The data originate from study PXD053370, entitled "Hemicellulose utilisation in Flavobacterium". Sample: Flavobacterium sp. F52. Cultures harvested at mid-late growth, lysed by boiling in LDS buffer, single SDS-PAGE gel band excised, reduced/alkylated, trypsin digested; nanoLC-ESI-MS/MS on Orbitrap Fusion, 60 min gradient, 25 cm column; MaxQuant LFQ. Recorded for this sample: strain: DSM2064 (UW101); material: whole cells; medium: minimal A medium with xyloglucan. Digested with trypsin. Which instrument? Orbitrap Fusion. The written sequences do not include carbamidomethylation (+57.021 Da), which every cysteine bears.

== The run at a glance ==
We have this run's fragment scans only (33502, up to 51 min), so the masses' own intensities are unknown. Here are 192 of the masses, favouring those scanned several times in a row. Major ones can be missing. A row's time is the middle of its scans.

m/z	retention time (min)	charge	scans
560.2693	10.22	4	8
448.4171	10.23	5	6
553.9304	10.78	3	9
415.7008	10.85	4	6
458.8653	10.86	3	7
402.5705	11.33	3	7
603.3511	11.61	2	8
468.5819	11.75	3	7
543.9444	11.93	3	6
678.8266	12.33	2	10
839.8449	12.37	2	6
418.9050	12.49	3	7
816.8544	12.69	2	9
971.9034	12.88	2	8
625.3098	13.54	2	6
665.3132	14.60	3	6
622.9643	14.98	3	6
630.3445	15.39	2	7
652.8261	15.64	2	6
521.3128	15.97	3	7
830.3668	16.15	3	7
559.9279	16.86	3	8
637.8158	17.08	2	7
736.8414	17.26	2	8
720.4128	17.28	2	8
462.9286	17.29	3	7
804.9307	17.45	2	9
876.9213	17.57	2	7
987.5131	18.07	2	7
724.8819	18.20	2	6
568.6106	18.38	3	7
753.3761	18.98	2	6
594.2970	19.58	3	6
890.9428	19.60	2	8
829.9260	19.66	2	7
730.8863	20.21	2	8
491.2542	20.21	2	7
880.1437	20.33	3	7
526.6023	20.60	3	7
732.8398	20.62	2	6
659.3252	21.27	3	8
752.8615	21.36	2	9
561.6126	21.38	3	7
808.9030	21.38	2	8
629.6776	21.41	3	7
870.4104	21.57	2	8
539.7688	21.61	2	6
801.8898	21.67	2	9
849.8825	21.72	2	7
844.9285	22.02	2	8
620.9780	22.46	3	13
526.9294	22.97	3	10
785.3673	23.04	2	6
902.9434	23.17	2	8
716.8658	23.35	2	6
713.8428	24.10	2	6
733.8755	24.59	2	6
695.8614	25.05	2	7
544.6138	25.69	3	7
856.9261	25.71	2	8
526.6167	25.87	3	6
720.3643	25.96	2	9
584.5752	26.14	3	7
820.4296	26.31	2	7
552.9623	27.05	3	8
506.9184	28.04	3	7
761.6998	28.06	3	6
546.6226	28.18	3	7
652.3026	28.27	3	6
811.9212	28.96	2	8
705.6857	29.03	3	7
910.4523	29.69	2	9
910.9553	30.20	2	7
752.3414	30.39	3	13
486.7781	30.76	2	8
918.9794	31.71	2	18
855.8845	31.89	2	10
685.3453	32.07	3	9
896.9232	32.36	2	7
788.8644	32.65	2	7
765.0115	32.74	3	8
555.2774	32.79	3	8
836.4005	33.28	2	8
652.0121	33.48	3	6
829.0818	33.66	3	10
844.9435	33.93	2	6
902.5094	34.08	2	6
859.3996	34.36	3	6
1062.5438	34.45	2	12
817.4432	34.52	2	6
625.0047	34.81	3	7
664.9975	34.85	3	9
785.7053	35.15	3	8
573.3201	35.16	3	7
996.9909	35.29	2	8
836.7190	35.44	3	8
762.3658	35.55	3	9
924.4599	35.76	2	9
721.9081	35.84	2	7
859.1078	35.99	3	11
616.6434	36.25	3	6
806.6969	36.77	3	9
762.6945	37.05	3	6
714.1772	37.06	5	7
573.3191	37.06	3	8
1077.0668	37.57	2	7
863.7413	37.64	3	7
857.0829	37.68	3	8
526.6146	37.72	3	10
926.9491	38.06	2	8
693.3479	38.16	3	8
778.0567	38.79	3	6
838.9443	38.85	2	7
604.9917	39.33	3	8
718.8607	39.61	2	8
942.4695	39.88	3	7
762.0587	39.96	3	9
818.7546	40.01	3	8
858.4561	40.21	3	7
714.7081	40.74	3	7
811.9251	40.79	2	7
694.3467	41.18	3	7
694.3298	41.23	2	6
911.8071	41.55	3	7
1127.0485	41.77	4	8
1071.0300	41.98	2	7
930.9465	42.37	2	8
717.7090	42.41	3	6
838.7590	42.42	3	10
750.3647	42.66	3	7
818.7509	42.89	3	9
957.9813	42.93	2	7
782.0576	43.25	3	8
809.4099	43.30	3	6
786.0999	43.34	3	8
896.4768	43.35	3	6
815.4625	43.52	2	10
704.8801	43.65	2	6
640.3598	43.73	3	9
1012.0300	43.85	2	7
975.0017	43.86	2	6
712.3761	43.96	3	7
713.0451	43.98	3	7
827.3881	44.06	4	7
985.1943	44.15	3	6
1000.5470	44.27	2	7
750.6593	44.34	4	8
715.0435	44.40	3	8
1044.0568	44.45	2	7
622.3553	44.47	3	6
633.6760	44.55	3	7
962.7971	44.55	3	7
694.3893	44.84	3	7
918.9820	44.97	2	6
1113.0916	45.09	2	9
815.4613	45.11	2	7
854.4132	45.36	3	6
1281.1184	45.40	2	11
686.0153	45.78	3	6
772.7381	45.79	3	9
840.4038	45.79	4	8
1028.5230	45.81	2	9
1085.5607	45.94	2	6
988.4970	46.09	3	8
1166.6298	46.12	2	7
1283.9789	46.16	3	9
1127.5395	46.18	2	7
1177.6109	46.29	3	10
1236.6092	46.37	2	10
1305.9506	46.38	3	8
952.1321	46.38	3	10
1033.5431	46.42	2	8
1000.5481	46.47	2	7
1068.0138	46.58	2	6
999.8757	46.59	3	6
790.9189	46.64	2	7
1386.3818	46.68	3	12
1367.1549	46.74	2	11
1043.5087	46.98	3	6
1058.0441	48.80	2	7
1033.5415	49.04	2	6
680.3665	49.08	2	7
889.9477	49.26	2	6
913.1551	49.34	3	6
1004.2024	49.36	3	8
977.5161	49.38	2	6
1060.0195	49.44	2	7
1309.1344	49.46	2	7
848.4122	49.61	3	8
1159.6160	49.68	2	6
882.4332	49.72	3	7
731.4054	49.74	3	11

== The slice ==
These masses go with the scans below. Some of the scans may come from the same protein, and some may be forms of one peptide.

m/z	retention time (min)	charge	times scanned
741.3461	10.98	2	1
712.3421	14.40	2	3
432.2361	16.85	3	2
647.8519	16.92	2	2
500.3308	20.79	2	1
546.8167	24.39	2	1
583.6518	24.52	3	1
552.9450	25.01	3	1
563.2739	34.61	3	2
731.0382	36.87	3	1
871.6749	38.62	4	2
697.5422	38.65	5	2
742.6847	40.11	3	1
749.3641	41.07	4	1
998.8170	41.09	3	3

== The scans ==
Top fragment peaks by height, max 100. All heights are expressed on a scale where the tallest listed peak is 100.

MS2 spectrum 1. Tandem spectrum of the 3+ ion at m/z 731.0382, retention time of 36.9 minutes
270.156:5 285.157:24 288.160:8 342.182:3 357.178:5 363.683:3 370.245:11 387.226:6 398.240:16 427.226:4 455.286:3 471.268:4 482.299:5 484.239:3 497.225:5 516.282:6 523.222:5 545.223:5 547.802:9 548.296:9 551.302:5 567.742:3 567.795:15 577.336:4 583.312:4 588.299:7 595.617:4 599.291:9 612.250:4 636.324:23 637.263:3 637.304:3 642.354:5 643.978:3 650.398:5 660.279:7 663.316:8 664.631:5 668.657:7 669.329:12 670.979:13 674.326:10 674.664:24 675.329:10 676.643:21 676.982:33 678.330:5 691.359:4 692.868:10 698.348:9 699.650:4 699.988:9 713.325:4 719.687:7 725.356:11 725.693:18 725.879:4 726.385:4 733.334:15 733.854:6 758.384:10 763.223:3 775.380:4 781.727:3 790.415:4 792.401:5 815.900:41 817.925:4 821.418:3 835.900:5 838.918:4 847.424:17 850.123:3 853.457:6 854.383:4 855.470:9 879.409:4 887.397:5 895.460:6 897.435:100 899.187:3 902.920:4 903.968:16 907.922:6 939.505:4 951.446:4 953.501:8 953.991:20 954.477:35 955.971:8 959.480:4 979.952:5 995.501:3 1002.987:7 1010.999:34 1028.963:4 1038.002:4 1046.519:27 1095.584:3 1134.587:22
Identified fragments: {"650.398": "y(5)", "1134.587": "y(10)", "567.795": "y(10)++", "636.324": "y(11)++", "692.868": "y(12)++", "758.384": "y(13)++", "815.900": "y(14)++", "897.435": "y(15)++", "953.991": "y(16)++", "1010.999": "y(17)++", "1046.519": "y(18)++", "285.157": "b(3)", "398.240": "b(4)", "1038.002": "y(18)-NH3++", "370.245": "a(4)", "725.356": "precursor-NH3+++", "523.222": "int. LYDM", "725.693": "precursor-NH3+++ isotope"}
Possible identities:
1. VANLYDMLHPNASDKFTVR, secure

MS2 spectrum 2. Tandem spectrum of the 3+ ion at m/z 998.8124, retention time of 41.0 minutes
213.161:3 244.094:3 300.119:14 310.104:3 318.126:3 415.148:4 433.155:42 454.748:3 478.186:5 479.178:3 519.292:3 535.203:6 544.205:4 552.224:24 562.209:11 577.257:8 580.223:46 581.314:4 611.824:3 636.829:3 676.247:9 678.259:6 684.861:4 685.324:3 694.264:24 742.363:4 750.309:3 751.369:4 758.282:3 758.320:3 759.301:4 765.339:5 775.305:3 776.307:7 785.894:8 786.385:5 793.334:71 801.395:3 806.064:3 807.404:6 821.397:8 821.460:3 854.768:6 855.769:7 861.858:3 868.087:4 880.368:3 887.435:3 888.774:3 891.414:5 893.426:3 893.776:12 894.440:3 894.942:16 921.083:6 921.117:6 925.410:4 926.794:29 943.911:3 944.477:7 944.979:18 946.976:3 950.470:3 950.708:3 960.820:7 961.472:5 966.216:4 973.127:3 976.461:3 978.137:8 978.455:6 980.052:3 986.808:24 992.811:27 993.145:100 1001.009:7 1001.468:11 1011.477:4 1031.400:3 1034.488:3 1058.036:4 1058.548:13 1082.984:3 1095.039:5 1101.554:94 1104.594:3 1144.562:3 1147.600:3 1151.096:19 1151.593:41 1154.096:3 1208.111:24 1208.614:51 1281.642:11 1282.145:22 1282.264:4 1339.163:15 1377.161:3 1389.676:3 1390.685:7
Identified fragments: {"519.292": "y(4)", "684.861": "y(11)++", "785.894": "y(13)++", "821.397": "y(14)++", "894.942": "y(15)++", "944.477": "y(16)++", "1001.009": "y(17)++", "1058.036": "y(18)++", "1101.554": "y(19)++", "1151.096": "y(20)++", "1208.111": "y(21)++", "1281.642": "y(22)++", "1339.163": "y(23)++", "1389.676": "y(24)++", "926.794": "y(24)+++", "318.126": "b(3)", "433.155": "b(4)", "580.223": "b(5)", "694.264": "b(6)", "793.334": "b(7)", "880.368": "b(8)", "300.119": "b(3)-H2O", "415.148": "b(4)-H2O", "562.209": "b(5)-H2O", "776.307": "b(7)-NH3", "552.224": "a(5)", "765.339": "a(7)", "992.811": "precursor-H2O+++", "993.145": "precursor-NH3+++", "213.161": "int. IV", "479.178": "int. DFTD", "1151.593": "y(20)++ isotope", "1208.614": "y(21)++ isotope", "1282.145": "y(22)++ isotope"}
Possible identities:
1. DTTDFNVSNIVFASDFTDETKKPFQK, secure

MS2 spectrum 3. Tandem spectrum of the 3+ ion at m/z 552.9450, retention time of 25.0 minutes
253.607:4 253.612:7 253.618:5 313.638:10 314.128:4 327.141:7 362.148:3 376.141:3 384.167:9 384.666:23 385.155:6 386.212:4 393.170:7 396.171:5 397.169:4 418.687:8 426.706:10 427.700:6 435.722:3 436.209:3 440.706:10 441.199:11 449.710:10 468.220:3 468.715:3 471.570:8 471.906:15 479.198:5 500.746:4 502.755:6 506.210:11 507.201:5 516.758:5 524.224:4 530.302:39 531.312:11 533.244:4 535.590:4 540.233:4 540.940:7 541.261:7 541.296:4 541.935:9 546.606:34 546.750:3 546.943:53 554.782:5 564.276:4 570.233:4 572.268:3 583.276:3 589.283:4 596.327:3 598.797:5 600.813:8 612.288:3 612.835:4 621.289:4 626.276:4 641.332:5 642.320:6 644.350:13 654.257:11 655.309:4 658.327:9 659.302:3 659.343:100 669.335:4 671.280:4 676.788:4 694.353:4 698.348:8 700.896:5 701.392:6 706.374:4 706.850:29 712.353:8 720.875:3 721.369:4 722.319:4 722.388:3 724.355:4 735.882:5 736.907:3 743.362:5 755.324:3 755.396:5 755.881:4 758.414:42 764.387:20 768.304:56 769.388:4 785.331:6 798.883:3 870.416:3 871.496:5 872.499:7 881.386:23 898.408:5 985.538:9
Identified fragments: nothing assigned
Possible identities: no confident match
Seems to contain ions of: QSGNHFNIVENQLR/3 at m/z 552.61, with b(5) 524.224, y(4) 530.302, y(5) 659.343, y(6) 758.414, b(7) 785.331, y(7) 871.496, y(8) 985.538

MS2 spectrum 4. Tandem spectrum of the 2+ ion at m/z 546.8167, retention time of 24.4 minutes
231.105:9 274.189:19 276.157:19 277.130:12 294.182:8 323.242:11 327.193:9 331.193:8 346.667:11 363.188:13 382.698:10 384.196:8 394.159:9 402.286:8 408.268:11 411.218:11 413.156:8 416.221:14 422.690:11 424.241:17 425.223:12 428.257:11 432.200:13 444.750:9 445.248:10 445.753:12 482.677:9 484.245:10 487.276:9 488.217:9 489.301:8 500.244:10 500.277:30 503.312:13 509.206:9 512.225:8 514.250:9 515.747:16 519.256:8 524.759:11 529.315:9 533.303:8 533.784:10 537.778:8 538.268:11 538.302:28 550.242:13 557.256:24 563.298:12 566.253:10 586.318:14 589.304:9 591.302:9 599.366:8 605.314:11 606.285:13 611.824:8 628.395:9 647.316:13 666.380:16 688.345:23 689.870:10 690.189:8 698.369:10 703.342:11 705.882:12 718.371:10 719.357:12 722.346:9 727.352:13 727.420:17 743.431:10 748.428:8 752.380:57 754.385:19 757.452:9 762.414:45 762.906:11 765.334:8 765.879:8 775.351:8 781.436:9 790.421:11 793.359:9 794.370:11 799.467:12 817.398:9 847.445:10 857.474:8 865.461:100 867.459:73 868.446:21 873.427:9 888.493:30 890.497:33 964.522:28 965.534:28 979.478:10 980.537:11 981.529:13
Identified fragments: {"276.157": "y(2)", "363.188": "y(3)", "605.314": "y(5)", "752.380": "y(6)", "865.461": "y(7)", "964.522": "y(8)", "847.445": "y(7)-H2O", "323.242": "b(3)-H2O", "599.366": "b(5)-H2O", "799.467": "b(7)-H2O", "538.302": "precursor-NH3++", "965.534": "y(8) isotope"}
Possible identities:
1. KVIFEISEK, secure

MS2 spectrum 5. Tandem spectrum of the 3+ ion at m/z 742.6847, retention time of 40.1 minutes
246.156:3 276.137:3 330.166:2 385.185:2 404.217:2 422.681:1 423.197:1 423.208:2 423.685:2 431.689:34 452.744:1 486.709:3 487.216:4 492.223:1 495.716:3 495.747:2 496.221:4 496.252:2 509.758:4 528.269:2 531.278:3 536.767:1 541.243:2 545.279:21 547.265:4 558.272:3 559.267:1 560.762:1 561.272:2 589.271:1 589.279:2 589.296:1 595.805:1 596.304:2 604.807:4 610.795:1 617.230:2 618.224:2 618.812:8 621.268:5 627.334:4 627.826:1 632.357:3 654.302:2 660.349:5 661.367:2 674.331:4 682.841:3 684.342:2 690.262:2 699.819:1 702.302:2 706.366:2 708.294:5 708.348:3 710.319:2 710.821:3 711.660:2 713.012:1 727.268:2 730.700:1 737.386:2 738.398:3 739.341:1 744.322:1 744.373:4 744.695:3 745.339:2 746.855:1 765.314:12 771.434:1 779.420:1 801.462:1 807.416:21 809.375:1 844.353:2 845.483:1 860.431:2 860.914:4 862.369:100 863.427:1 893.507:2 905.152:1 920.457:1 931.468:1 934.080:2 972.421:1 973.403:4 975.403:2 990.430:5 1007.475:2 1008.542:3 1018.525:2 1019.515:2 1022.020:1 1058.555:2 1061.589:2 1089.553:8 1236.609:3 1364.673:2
Identified fragments: {"246.156": "y(2)", "492.223": "y(4)", "621.268": "y(5)", "708.294": "y(6)", "765.314": "y(7)", "862.369": "y(8)", "431.689": "y(8)++", "990.430": "y(9)", "495.716": "y(9)++", "710.319": "y(13)++", "547.265": "b(4)", "660.349": "b(5)", "807.416": "b(6)", "404.217": "b(6)++", "509.758": "b(8)++", "1089.553": "b(9)", "545.279": "b(9)++", "1236.609": "b(10)", "618.812": "b(10)++", "1364.673": "b(11)", "682.841": "b(11)++", "844.353": "y(8)-H2O", "422.681": "y(8)-H2O++", "972.421": "y(9)-H2O", "973.403": "y(9)-NH3", "486.709": "y(9)-H2O++", "536.767": "b(9)-NH3++", "674.331": "b(11)-NH3++", "632.357": "a(5)", "779.420": "a(6)", "710.821": "y(13)++ isotope"}
Possible identities:
1. VFYHLFPNAFQPGSEMDAR, secure

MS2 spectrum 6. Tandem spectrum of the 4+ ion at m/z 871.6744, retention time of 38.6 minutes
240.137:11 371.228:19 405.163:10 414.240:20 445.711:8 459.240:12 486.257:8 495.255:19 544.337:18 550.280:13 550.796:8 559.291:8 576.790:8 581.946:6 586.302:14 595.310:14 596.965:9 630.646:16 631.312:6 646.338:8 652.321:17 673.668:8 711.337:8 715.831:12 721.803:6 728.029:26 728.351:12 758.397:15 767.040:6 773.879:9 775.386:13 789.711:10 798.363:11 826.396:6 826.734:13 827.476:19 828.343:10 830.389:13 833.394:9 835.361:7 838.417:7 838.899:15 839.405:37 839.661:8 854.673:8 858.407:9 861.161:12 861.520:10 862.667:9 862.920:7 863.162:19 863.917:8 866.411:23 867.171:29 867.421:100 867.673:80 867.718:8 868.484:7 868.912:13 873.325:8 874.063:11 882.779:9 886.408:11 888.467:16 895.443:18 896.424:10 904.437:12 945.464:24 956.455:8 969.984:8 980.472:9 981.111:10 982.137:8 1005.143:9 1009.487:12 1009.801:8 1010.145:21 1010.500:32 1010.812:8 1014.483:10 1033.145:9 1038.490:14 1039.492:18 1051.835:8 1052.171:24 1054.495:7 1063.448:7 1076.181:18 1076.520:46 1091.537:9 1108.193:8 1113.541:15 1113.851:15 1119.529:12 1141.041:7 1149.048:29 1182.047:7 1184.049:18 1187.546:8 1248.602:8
Identified fragments: {"544.337": "y(5)", "827.476": "y(7)", "414.240": "y(7)++", "773.879": "y(13)++", "838.417": "y(14)++", "596.965": "y(15)+++", "945.464": "y(16)++", "630.646": "y(16)+++", "1009.487": "y(17)++", "1184.049": "y(20)++", "789.711": "y(20)+++", "980.472": "y(25)+++", "1038.490": "y(27)+++", "1076.181": "y(28)+++", "371.228": "b(3)", "646.338": "b(6)", "775.386": "b(7)", "888.467": "b(8)", "495.255": "b(9)++", "559.291": "b(10)++", "652.321": "b(12)++", "886.408": "b(23)+++", "240.137": "b(2)-H2O", "486.257": "b(9)-H2O++", "550.280": "b(10)-H2O++", "586.302": "b(11)-NH3++", "839.405": "b(15)-H2O++", "896.424": "b(16)-NH3++", "867.171": "precursor-H2O++++", "867.421": "precursor-NH3++++", "405.163": "int. SSTE", "867.673": "precursor-NH3++++ isotope", "1076.520": "y(28)+++ isotope"}
Possible identities:
1. EKLSSTELTQADYQTIEHQMEGHPWVIANK, secure

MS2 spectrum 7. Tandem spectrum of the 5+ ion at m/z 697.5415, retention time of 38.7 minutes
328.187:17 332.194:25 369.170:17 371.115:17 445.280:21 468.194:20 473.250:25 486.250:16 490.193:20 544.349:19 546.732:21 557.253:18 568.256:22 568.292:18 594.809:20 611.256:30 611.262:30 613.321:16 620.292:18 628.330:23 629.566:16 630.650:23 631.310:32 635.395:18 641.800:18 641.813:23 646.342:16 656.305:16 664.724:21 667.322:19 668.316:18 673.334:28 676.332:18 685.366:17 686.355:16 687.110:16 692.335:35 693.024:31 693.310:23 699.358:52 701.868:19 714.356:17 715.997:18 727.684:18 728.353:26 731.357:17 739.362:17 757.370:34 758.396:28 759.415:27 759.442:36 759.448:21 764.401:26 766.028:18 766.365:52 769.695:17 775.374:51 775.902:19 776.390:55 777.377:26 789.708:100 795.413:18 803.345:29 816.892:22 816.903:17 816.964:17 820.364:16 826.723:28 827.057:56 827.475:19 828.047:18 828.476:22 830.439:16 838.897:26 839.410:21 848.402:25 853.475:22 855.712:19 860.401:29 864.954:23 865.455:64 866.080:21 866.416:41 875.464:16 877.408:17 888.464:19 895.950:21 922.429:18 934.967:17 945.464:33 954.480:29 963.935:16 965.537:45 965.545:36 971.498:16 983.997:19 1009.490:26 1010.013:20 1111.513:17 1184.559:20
The same neutral mass as scan 6, at another charge and at about the same time. The peaks in common include that scan's b(7), b(8), y(5), y(7), y(16)++, y(16)+++, y(17)++ and y(20)+++.
Identified fragments: {"332.194": "y(3)", "445.280": "y(4)", "544.349": "y(5)", "827.475": "y(7)", "945.464": "y(16)++", "630.650": "y(16)+++", "1009.490": "y(17)++", "673.334": "y(17)+++", "727.684": "y(18)+++", "766.028": "y(19)+++", "789.708": "y(20)+++", "866.080": "y(22)+++", "646.342": "b(6)", "775.374": "b(7)", "888.464": "b(8)", "594.809": "b(11)++", "848.402": "b(15)++", "692.335": "b(18)+++", "628.330": "b(6)-H2O", "757.370": "b(7)-H2O", "971.498": "b(9)-H2O", "486.250": "b(9)-H2O++", "839.410": "b(15)-H2O++", "895.950": "b(16)-H2O++", "866.416": "y(22)+++ isotope"}
Possible identities:
1. EKLSSTELTQADYQTIEHQMEGHPWVIANK, probable

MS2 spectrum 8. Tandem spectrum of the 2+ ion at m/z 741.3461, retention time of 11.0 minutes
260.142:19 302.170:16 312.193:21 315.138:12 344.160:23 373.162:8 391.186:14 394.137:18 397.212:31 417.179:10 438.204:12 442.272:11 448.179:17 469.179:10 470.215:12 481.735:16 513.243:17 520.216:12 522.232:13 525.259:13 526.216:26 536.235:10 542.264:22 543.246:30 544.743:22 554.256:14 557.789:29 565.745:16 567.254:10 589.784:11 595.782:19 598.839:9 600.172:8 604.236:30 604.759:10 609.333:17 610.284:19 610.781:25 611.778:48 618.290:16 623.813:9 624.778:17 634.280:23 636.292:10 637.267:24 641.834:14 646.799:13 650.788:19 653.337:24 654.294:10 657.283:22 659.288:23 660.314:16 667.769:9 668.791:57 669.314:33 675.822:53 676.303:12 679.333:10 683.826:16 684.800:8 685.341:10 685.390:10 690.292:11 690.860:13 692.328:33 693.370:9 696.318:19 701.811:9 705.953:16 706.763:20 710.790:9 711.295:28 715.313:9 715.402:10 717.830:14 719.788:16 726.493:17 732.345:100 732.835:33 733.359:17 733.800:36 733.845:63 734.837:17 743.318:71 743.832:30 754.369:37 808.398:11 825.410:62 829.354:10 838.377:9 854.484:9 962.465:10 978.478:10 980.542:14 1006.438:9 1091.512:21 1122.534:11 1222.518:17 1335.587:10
Identified fragments: {"397.212": "y(3)", "525.259": "y(4)", "653.337": "y(5)", "754.369": "y(6)", "825.410": "y(7)", "962.465": "y(8)", "481.735": "y(8)++", "1091.512": "y(9)", "611.778": "y(10)++", "675.822": "y(11)++", "260.142": "b(2)", "391.186": "b(3)", "520.216": "b(4)", "657.283": "b(5)", "829.354": "b(7)", "543.246": "b(9)++", "624.778": "b(10)++", "1335.587": "b(11)", "636.292": "y(5)-NH3", "711.295": "b(6)-NH3", "470.215": "b(8)-H2O++", "659.288": "b(11)-H2O++", "732.345": "precursor-H2O++", "732.835": "precursor-NH3++"}
Possible identities:
1. MKMEHATQQYSK, secure

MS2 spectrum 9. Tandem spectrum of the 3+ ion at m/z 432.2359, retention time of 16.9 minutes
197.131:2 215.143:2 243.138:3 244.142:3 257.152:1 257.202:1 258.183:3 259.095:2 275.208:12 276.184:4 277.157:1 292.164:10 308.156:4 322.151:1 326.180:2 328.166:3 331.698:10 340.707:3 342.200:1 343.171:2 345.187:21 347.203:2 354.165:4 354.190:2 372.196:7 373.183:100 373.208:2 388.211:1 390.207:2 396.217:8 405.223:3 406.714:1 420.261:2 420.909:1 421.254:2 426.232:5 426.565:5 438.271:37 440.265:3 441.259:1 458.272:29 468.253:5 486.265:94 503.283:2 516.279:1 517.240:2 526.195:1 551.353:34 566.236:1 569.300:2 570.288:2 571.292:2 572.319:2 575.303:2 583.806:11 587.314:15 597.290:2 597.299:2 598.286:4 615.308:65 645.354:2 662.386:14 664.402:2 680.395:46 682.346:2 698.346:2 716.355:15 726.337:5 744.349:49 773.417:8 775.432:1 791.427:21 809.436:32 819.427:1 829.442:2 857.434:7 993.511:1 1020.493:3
Identified fragments: {"275.208": "y(2)", "438.271": "y(3)", "551.353": "y(4)", "276.184": "y(4)++", "680.395": "y(5)", "340.707": "y(5)++", "809.436": "y(6)", "405.223": "y(6)++", "244.142": "b(2)", "373.183": "b(3)", "486.265": "b(4)", "615.308": "b(5)", "308.156": "b(5)++", "744.349": "b(6)", "857.434": "b(7)", "1020.493": "b(8)", "258.183": "y(2)-NH3", "420.261": "y(3)-H2O", "662.386": "y(5)-H2O", "331.698": "y(5)-H2O++", "791.427": "y(6)-H2O", "396.217": "y(6)-H2O++", "468.253": "b(4)-H2O", "597.299": "b(5)-H2O", "598.286": "b(5)-NH3", "726.337": "b(6)-H2O", "345.187": "a(3)", "458.272": "a(4)", "587.314": "a(5)", "716.355": "a(6)", "829.442": "a(7)", "426.232": "precursor-H2O+++", "426.565": "precursor-NH3+++", "292.164": "int. YK"}
Possible identities:
1. RSEIEELYKK, secure

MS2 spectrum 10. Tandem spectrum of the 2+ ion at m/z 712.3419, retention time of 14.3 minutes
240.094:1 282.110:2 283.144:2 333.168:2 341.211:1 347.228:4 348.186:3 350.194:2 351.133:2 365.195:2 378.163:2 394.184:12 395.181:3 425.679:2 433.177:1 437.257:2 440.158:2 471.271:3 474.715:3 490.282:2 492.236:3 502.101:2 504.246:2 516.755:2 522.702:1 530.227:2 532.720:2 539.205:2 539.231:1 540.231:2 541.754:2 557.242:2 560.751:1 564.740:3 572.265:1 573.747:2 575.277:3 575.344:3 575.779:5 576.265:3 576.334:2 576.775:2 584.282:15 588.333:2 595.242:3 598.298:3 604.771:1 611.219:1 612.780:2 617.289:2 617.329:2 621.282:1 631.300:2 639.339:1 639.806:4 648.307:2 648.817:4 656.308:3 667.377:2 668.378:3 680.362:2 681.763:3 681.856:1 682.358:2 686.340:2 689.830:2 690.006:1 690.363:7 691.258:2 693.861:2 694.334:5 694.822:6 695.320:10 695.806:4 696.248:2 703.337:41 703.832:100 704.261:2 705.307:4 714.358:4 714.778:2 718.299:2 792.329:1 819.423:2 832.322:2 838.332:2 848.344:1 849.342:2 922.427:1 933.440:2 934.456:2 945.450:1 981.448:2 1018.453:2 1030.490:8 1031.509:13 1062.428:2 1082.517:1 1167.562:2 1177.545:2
Identified fragments: {"347.228": "y(3)", "575.344": "y(5)", "690.363": "y(6)", "819.423": "y(7)", "933.440": "y(8)", "1030.490": "y(9)", "1167.562": "y(10)", "584.282": "y(10)++", "648.307": "y(11)++", "394.184": "b(3)", "849.342": "b(7)", "474.715": "b(8)++", "539.231": "b(9)++", "575.277": "y(10)-H2O++", "575.779": "y(10)-NH3++", "639.806": "y(11)-NH3++", "240.094": "b(2)-NH3", "832.322": "b(7)-NH3", "530.227": "b(9)-H2O++", "573.747": "b(10)-H2O++", "703.337": "precursor-H2O++", "703.832": "precursor-NH3++"}
Possible identities:
1. QQHPNEDVESLK, secure

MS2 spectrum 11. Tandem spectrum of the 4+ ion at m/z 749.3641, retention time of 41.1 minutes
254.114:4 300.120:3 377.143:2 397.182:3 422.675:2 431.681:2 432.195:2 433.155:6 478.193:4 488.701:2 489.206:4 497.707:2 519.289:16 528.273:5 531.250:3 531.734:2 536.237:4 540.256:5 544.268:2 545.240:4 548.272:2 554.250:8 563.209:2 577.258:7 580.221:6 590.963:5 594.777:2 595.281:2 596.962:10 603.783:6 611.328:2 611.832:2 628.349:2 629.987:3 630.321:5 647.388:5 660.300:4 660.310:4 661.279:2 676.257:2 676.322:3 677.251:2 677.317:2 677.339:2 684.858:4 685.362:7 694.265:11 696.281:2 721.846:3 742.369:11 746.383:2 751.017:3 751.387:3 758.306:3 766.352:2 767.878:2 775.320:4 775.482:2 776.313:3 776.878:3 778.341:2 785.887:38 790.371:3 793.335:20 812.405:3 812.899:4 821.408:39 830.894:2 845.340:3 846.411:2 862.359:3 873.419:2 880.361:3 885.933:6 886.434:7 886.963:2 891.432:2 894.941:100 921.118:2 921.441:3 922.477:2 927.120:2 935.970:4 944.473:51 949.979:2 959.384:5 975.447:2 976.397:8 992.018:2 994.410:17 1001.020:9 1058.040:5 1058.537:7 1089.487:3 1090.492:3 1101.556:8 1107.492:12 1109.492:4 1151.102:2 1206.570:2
Same neutral mass as scan 2, in a different charge state and at about the same time. The peaks in common include that scan's y(13)++, y(14)++, y(15)++, y(16)++, y(17)++, y(18)++, y(19)++ and y(20)++.
Identified fragments: {"519.289": "y(4)", "647.388": "y(5)", "775.482": "y(6)", "611.328": "y(10)++", "684.858": "y(11)++", "742.369": "y(12)++", "785.887": "y(13)++", "821.408": "y(14)++", "894.941": "y(15)++", "596.962": "y(15)+++", "944.473": "y(16)++", "629.987": "y(16)+++", "1001.020": "y(17)++", "1058.040": "y(18)++", "1101.556": "y(19)++", "1151.102": "y(20)++", "433.155": "b(4)", "580.221": "b(5)", "694.265": "b(6)", "793.335": "b(7)", "880.361": "b(8)", "994.410": "b(9)", "1107.492": "b(10)", "1206.570": "b(11)", "776.878": "y(13)-H2O++", "812.405": "y(14)-H2O++", "812.899": "y(14)-NH3++", "885.933": "y(15)-H2O++", "886.434": "y(15)-NH3++", "935.970": "y(16)-NH3++", "992.018": "y(17)-H2O++", "300.120": "b(3)-H2O", "676.257": "b(6)-H2O", "775.320": "b(7)-H2O", "776.313": "b(7)-NH3", "862.359": "b(8)-H2O", "976.397": "b(9)-H2O", "1089.487": "b(10)-H2O", "377.143": "int. DFN", "478.193": "int. TDFN", "611.832": "y(10)++ isotope", "630.321": "y(16)+++ isotope", "685.362": "y(11)++ isotope", "1058.537": "y(18)++ isotope", "1090.492": "b(10)-H2O isotope"}
Possible identities:
1. DTTDFNVSNIVFASDFTDETKKPFQK, secure

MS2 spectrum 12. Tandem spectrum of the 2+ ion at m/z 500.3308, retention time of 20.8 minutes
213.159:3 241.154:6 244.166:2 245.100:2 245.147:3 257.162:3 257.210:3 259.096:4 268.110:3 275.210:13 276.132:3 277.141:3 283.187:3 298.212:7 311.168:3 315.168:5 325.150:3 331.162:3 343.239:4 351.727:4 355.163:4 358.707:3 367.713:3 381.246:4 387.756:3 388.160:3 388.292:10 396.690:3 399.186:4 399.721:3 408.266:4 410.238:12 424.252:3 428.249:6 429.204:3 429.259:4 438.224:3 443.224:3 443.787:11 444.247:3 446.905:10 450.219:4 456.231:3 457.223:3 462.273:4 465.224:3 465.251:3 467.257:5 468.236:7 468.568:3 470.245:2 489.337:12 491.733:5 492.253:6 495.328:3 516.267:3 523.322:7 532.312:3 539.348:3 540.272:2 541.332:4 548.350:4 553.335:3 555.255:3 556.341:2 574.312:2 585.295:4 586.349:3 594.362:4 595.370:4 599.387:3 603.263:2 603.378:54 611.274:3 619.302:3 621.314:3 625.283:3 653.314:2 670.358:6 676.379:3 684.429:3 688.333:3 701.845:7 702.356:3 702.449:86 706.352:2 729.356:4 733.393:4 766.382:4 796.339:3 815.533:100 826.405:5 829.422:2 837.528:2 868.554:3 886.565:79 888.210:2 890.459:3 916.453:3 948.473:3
Identified fragments: {"275.210": "y(2)", "388.292": "y(3)", "489.337": "y(4)", "603.378": "y(5)", "702.449": "y(6)", "351.727": "y(6)++", "815.533": "y(7)", "408.266": "y(7)++", "886.565": "y(8)", "443.787": "y(8)++", "298.212": "b(3)", "586.349": "y(5)-NH3", "684.429": "y(6)-H2O", "868.554": "y(8)-H2O", "594.362": "b(6)-H2O", "213.159": "int. LV", "428.249": "int. LVNT"}
Possible identities:
1. IALVNTLKK, secure

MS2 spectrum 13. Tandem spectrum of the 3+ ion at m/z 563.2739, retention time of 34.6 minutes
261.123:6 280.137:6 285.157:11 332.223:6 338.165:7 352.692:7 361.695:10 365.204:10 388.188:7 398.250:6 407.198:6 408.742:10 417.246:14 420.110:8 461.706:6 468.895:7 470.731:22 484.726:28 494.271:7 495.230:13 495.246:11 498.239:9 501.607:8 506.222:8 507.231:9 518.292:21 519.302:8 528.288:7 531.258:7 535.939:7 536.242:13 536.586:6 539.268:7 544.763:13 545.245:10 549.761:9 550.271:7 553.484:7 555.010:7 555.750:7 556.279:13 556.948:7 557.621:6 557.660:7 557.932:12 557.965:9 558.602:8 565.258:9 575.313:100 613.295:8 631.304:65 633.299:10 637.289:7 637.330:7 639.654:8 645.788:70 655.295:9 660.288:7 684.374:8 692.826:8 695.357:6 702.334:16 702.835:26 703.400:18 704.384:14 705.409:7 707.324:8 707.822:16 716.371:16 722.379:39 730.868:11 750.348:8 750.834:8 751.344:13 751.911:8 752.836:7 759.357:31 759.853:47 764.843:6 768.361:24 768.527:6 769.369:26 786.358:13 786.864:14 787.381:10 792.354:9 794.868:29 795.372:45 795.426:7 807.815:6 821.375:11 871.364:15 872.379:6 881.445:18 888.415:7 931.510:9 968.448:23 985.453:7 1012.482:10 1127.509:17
Against scan 1, the neutral mass is about 503.29 Da lighter. Shared peaks include scan 1's b(3). Moved by the same mass, divided by the ion's charge: scan 1's y(10) to 631.304 (y(6) here), y(15)++ to 645.788 (y(11)++ here), y(16)++ to 702.334 (y(12)++ here), y(17)++ to 759.357 (y(13)++ here), y(18)++ to 794.868 (y(14)++ here).
Identified fragments: {"631.304": "y(6)", "768.361": "y(7)", "881.445": "y(8)", "1012.482": "y(9)", "1127.509": "y(10)", "645.788": "y(11)++", "702.334": "y(12)++", "759.357": "y(13)++", "794.868": "y(14)++", "285.157": "b(3)", "613.295": "y(6)-H2O", "750.348": "y(7)-H2O", "751.344": "y(7)-NH3", "498.239": "y(9)-NH3++", "555.750": "y(10)-NH3++", "750.834": "y(13)-NH3++", "786.358": "y(14)-NH3++", "506.222": "int. NLYD", "702.835": "y(12)++ isotope", "759.853": "y(13)++ isotope", "786.864": "y(14)-NH3++ isotope", "795.372": "y(14)++ isotope"}
Possible identities:
1. VANLYDMLHPNASDK, secure

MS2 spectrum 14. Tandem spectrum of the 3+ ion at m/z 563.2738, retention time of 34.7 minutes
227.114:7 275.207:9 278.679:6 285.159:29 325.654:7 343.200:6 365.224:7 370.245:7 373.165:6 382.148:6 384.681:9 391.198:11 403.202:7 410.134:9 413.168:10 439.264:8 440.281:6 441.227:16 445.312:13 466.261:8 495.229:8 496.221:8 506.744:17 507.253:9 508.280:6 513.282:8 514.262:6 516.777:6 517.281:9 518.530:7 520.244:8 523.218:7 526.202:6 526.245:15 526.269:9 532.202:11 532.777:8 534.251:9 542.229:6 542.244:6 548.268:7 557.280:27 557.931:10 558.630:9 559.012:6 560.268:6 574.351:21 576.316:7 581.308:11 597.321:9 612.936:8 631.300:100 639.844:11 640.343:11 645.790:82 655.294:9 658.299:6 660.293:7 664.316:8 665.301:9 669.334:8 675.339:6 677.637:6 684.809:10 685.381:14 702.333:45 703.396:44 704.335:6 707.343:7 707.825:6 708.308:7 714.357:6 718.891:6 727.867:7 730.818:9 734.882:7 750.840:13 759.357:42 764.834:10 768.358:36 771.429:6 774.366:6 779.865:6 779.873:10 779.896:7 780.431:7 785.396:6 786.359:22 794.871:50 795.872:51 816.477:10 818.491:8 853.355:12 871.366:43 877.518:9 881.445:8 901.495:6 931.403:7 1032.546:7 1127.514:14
Same precursor as scan 13 and at about the same time. Shared peaks include scan 13's y(6), y(7), y(8), y(10), y(11)++, y(12)++, y(13)++ and y(14)++.
Identified fragments: {"534.251": "y(5)", "631.300": "y(6)", "768.358": "y(7)", "384.681": "y(7)++", "881.445": "y(8)", "441.227": "y(8)++", "506.744": "y(9)++", "1127.514": "y(10)", "645.790": "y(11)++", "702.333": "y(12)++", "759.357": "y(13)++", "794.871": "y(14)++", "285.159": "b(3)", "750.840": "y(13)-NH3++", "786.359": "y(14)-NH3++", "557.280": "precursor-H2O+++", "391.198": "int. NLY", "410.134": "int. YDM", "523.218": "int. LYDM"}
Possible identities:
1. VANLYDMLHPNASDK, secure

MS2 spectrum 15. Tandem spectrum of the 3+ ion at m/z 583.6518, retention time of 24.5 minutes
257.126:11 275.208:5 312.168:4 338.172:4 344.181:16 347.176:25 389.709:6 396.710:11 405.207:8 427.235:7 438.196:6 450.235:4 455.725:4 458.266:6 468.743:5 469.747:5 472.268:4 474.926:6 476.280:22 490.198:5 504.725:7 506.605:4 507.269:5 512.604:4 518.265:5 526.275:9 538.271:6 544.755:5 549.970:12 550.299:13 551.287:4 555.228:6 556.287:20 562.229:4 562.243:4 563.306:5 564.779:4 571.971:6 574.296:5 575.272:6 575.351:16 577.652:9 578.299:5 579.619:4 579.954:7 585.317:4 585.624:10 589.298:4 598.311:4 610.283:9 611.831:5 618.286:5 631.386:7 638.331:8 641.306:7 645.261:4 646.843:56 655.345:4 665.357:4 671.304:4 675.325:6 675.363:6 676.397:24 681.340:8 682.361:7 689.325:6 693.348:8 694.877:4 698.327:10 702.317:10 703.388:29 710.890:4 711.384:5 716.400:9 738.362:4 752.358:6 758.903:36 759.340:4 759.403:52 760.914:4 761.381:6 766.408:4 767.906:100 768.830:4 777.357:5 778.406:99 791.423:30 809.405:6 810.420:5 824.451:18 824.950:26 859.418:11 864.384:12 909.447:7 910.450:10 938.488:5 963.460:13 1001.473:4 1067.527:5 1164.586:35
Identified fragments: {"275.208": "y(2)", "476.280": "y(4)", "575.351": "y(5)", "676.397": "y(6)", "791.423": "y(7)", "938.488": "y(8)", "469.747": "y(8)++", "1067.527": "y(9)", "1164.586": "y(10)", "646.843": "y(11)++", "703.388": "y(12)++", "767.906": "y(13)++", "824.451": "y(14)++", "549.970": "y(14)+++", "344.181": "b(3)", "458.266": "y(4)-H2O", "638.331": "y(11)-NH3++", "694.877": "y(12)-NH3++", "758.903": "y(13)-H2O++", "759.403": "y(13)-NH3++", "577.652": "precursor-H2O+++", "550.299": "y(14)+++ isotope", "824.950": "y(14)++ isotope"}
Possible identities:
1. TLEIKPEFDTVSNKK, secure

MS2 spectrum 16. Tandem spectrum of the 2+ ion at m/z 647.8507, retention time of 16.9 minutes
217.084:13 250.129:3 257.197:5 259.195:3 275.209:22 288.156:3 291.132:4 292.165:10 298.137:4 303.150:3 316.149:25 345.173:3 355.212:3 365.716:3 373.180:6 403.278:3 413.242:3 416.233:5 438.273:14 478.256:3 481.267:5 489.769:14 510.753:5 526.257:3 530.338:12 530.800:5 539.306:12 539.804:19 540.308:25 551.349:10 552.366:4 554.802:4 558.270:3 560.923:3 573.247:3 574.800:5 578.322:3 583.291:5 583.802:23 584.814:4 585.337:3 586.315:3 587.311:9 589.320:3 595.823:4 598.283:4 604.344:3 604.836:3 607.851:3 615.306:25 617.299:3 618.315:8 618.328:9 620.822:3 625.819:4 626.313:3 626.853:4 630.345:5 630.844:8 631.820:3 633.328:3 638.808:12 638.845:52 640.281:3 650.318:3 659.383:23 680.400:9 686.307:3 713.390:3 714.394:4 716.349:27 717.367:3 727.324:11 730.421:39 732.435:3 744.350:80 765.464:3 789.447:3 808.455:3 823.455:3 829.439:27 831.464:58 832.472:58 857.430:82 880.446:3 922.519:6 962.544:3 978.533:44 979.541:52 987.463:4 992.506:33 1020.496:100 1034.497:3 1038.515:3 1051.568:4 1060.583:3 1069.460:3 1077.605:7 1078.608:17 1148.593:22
The same neutral mass as scan 9, in a different charge state and at about the same time. Shared peaks include that scan's b(5), b(6), b(7), b(8), y(2), y(3), y(4) and y(5).
Identified fragments: {"275.209": "y(2)", "438.273": "y(3)", "551.349": "y(4)", "680.400": "y(5)", "922.519": "y(7)", "1051.568": "y(8)", "373.180": "b(3)", "615.306": "b(5)", "744.350": "b(6)", "857.430": "b(7)", "1020.496": "b(8)", "510.753": "b(8)++", "1148.593": "b(9)", "574.800": "b(9)++", "257.197": "y(2)-H2O", "598.283": "b(5)-NH3", "727.324": "b(6)-NH3", "587.311": "a(5)", "829.439": "a(7)", "992.506": "a(8)", "638.845": "precursor-H2O++"}
Possible identities:
1. RSEIEELYKK, secure
Probable co-eluting peptide: SEVFTAEQVKR/2 at m/z 647.34, with b(3) 316.149, y(4) 530.338, y(5) 659.383, y(6) 730.421, y(7) 831.464, y(8) 978.533, y(9) 1077.605

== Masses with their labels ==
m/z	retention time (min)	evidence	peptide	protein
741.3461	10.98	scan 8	MKMEHATQQYSK	-
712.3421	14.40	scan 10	QQHPNEDVESLK	-
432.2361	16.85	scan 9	RSEIEELYKK	-
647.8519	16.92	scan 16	RSEIEELYKK	-
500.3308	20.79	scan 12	IALVNTLKK	-
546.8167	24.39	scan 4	KVIFEISEK	-
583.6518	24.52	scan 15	TLEIKPEFDTVSNKK	-
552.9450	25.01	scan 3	unknown	-
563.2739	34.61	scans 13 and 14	VANLYDMLHPNASDK	Alkyl hydroperoxide reductase subunit AhpC (Peroxiredoxin) (A0ABY0LVU8)
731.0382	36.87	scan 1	VANLYDMLHPNASDKFTVR	Alkyl hydroperoxide reductase subunit AhpC (Peroxiredoxin) (A0ABY0LVU8)
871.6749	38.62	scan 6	EKLSSTELTQADYQTIEHQMEGHPWVIANK	-
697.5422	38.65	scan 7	EKLSSTELTQADYQTIEHQMEGHPWVIANK	-
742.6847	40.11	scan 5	VFYHLFPNAFQPGSEMDAR	-
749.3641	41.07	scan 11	DTTDFNVSNIVFASDFTDETKKPFQK	-
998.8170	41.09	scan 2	DTTDFNVSNIVFASDFTDETKKPFQK	-

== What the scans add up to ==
- Scans 1, 13 and 14: 2 peptides of Alkyl hydroperoxide reductase subunit AhpC (Peroxiredoxin) (SAMN02927916_3043, A0ABY0LVU8, Flavobacterium anhuiense). These scans cover residues 105-123 of its 212 residues.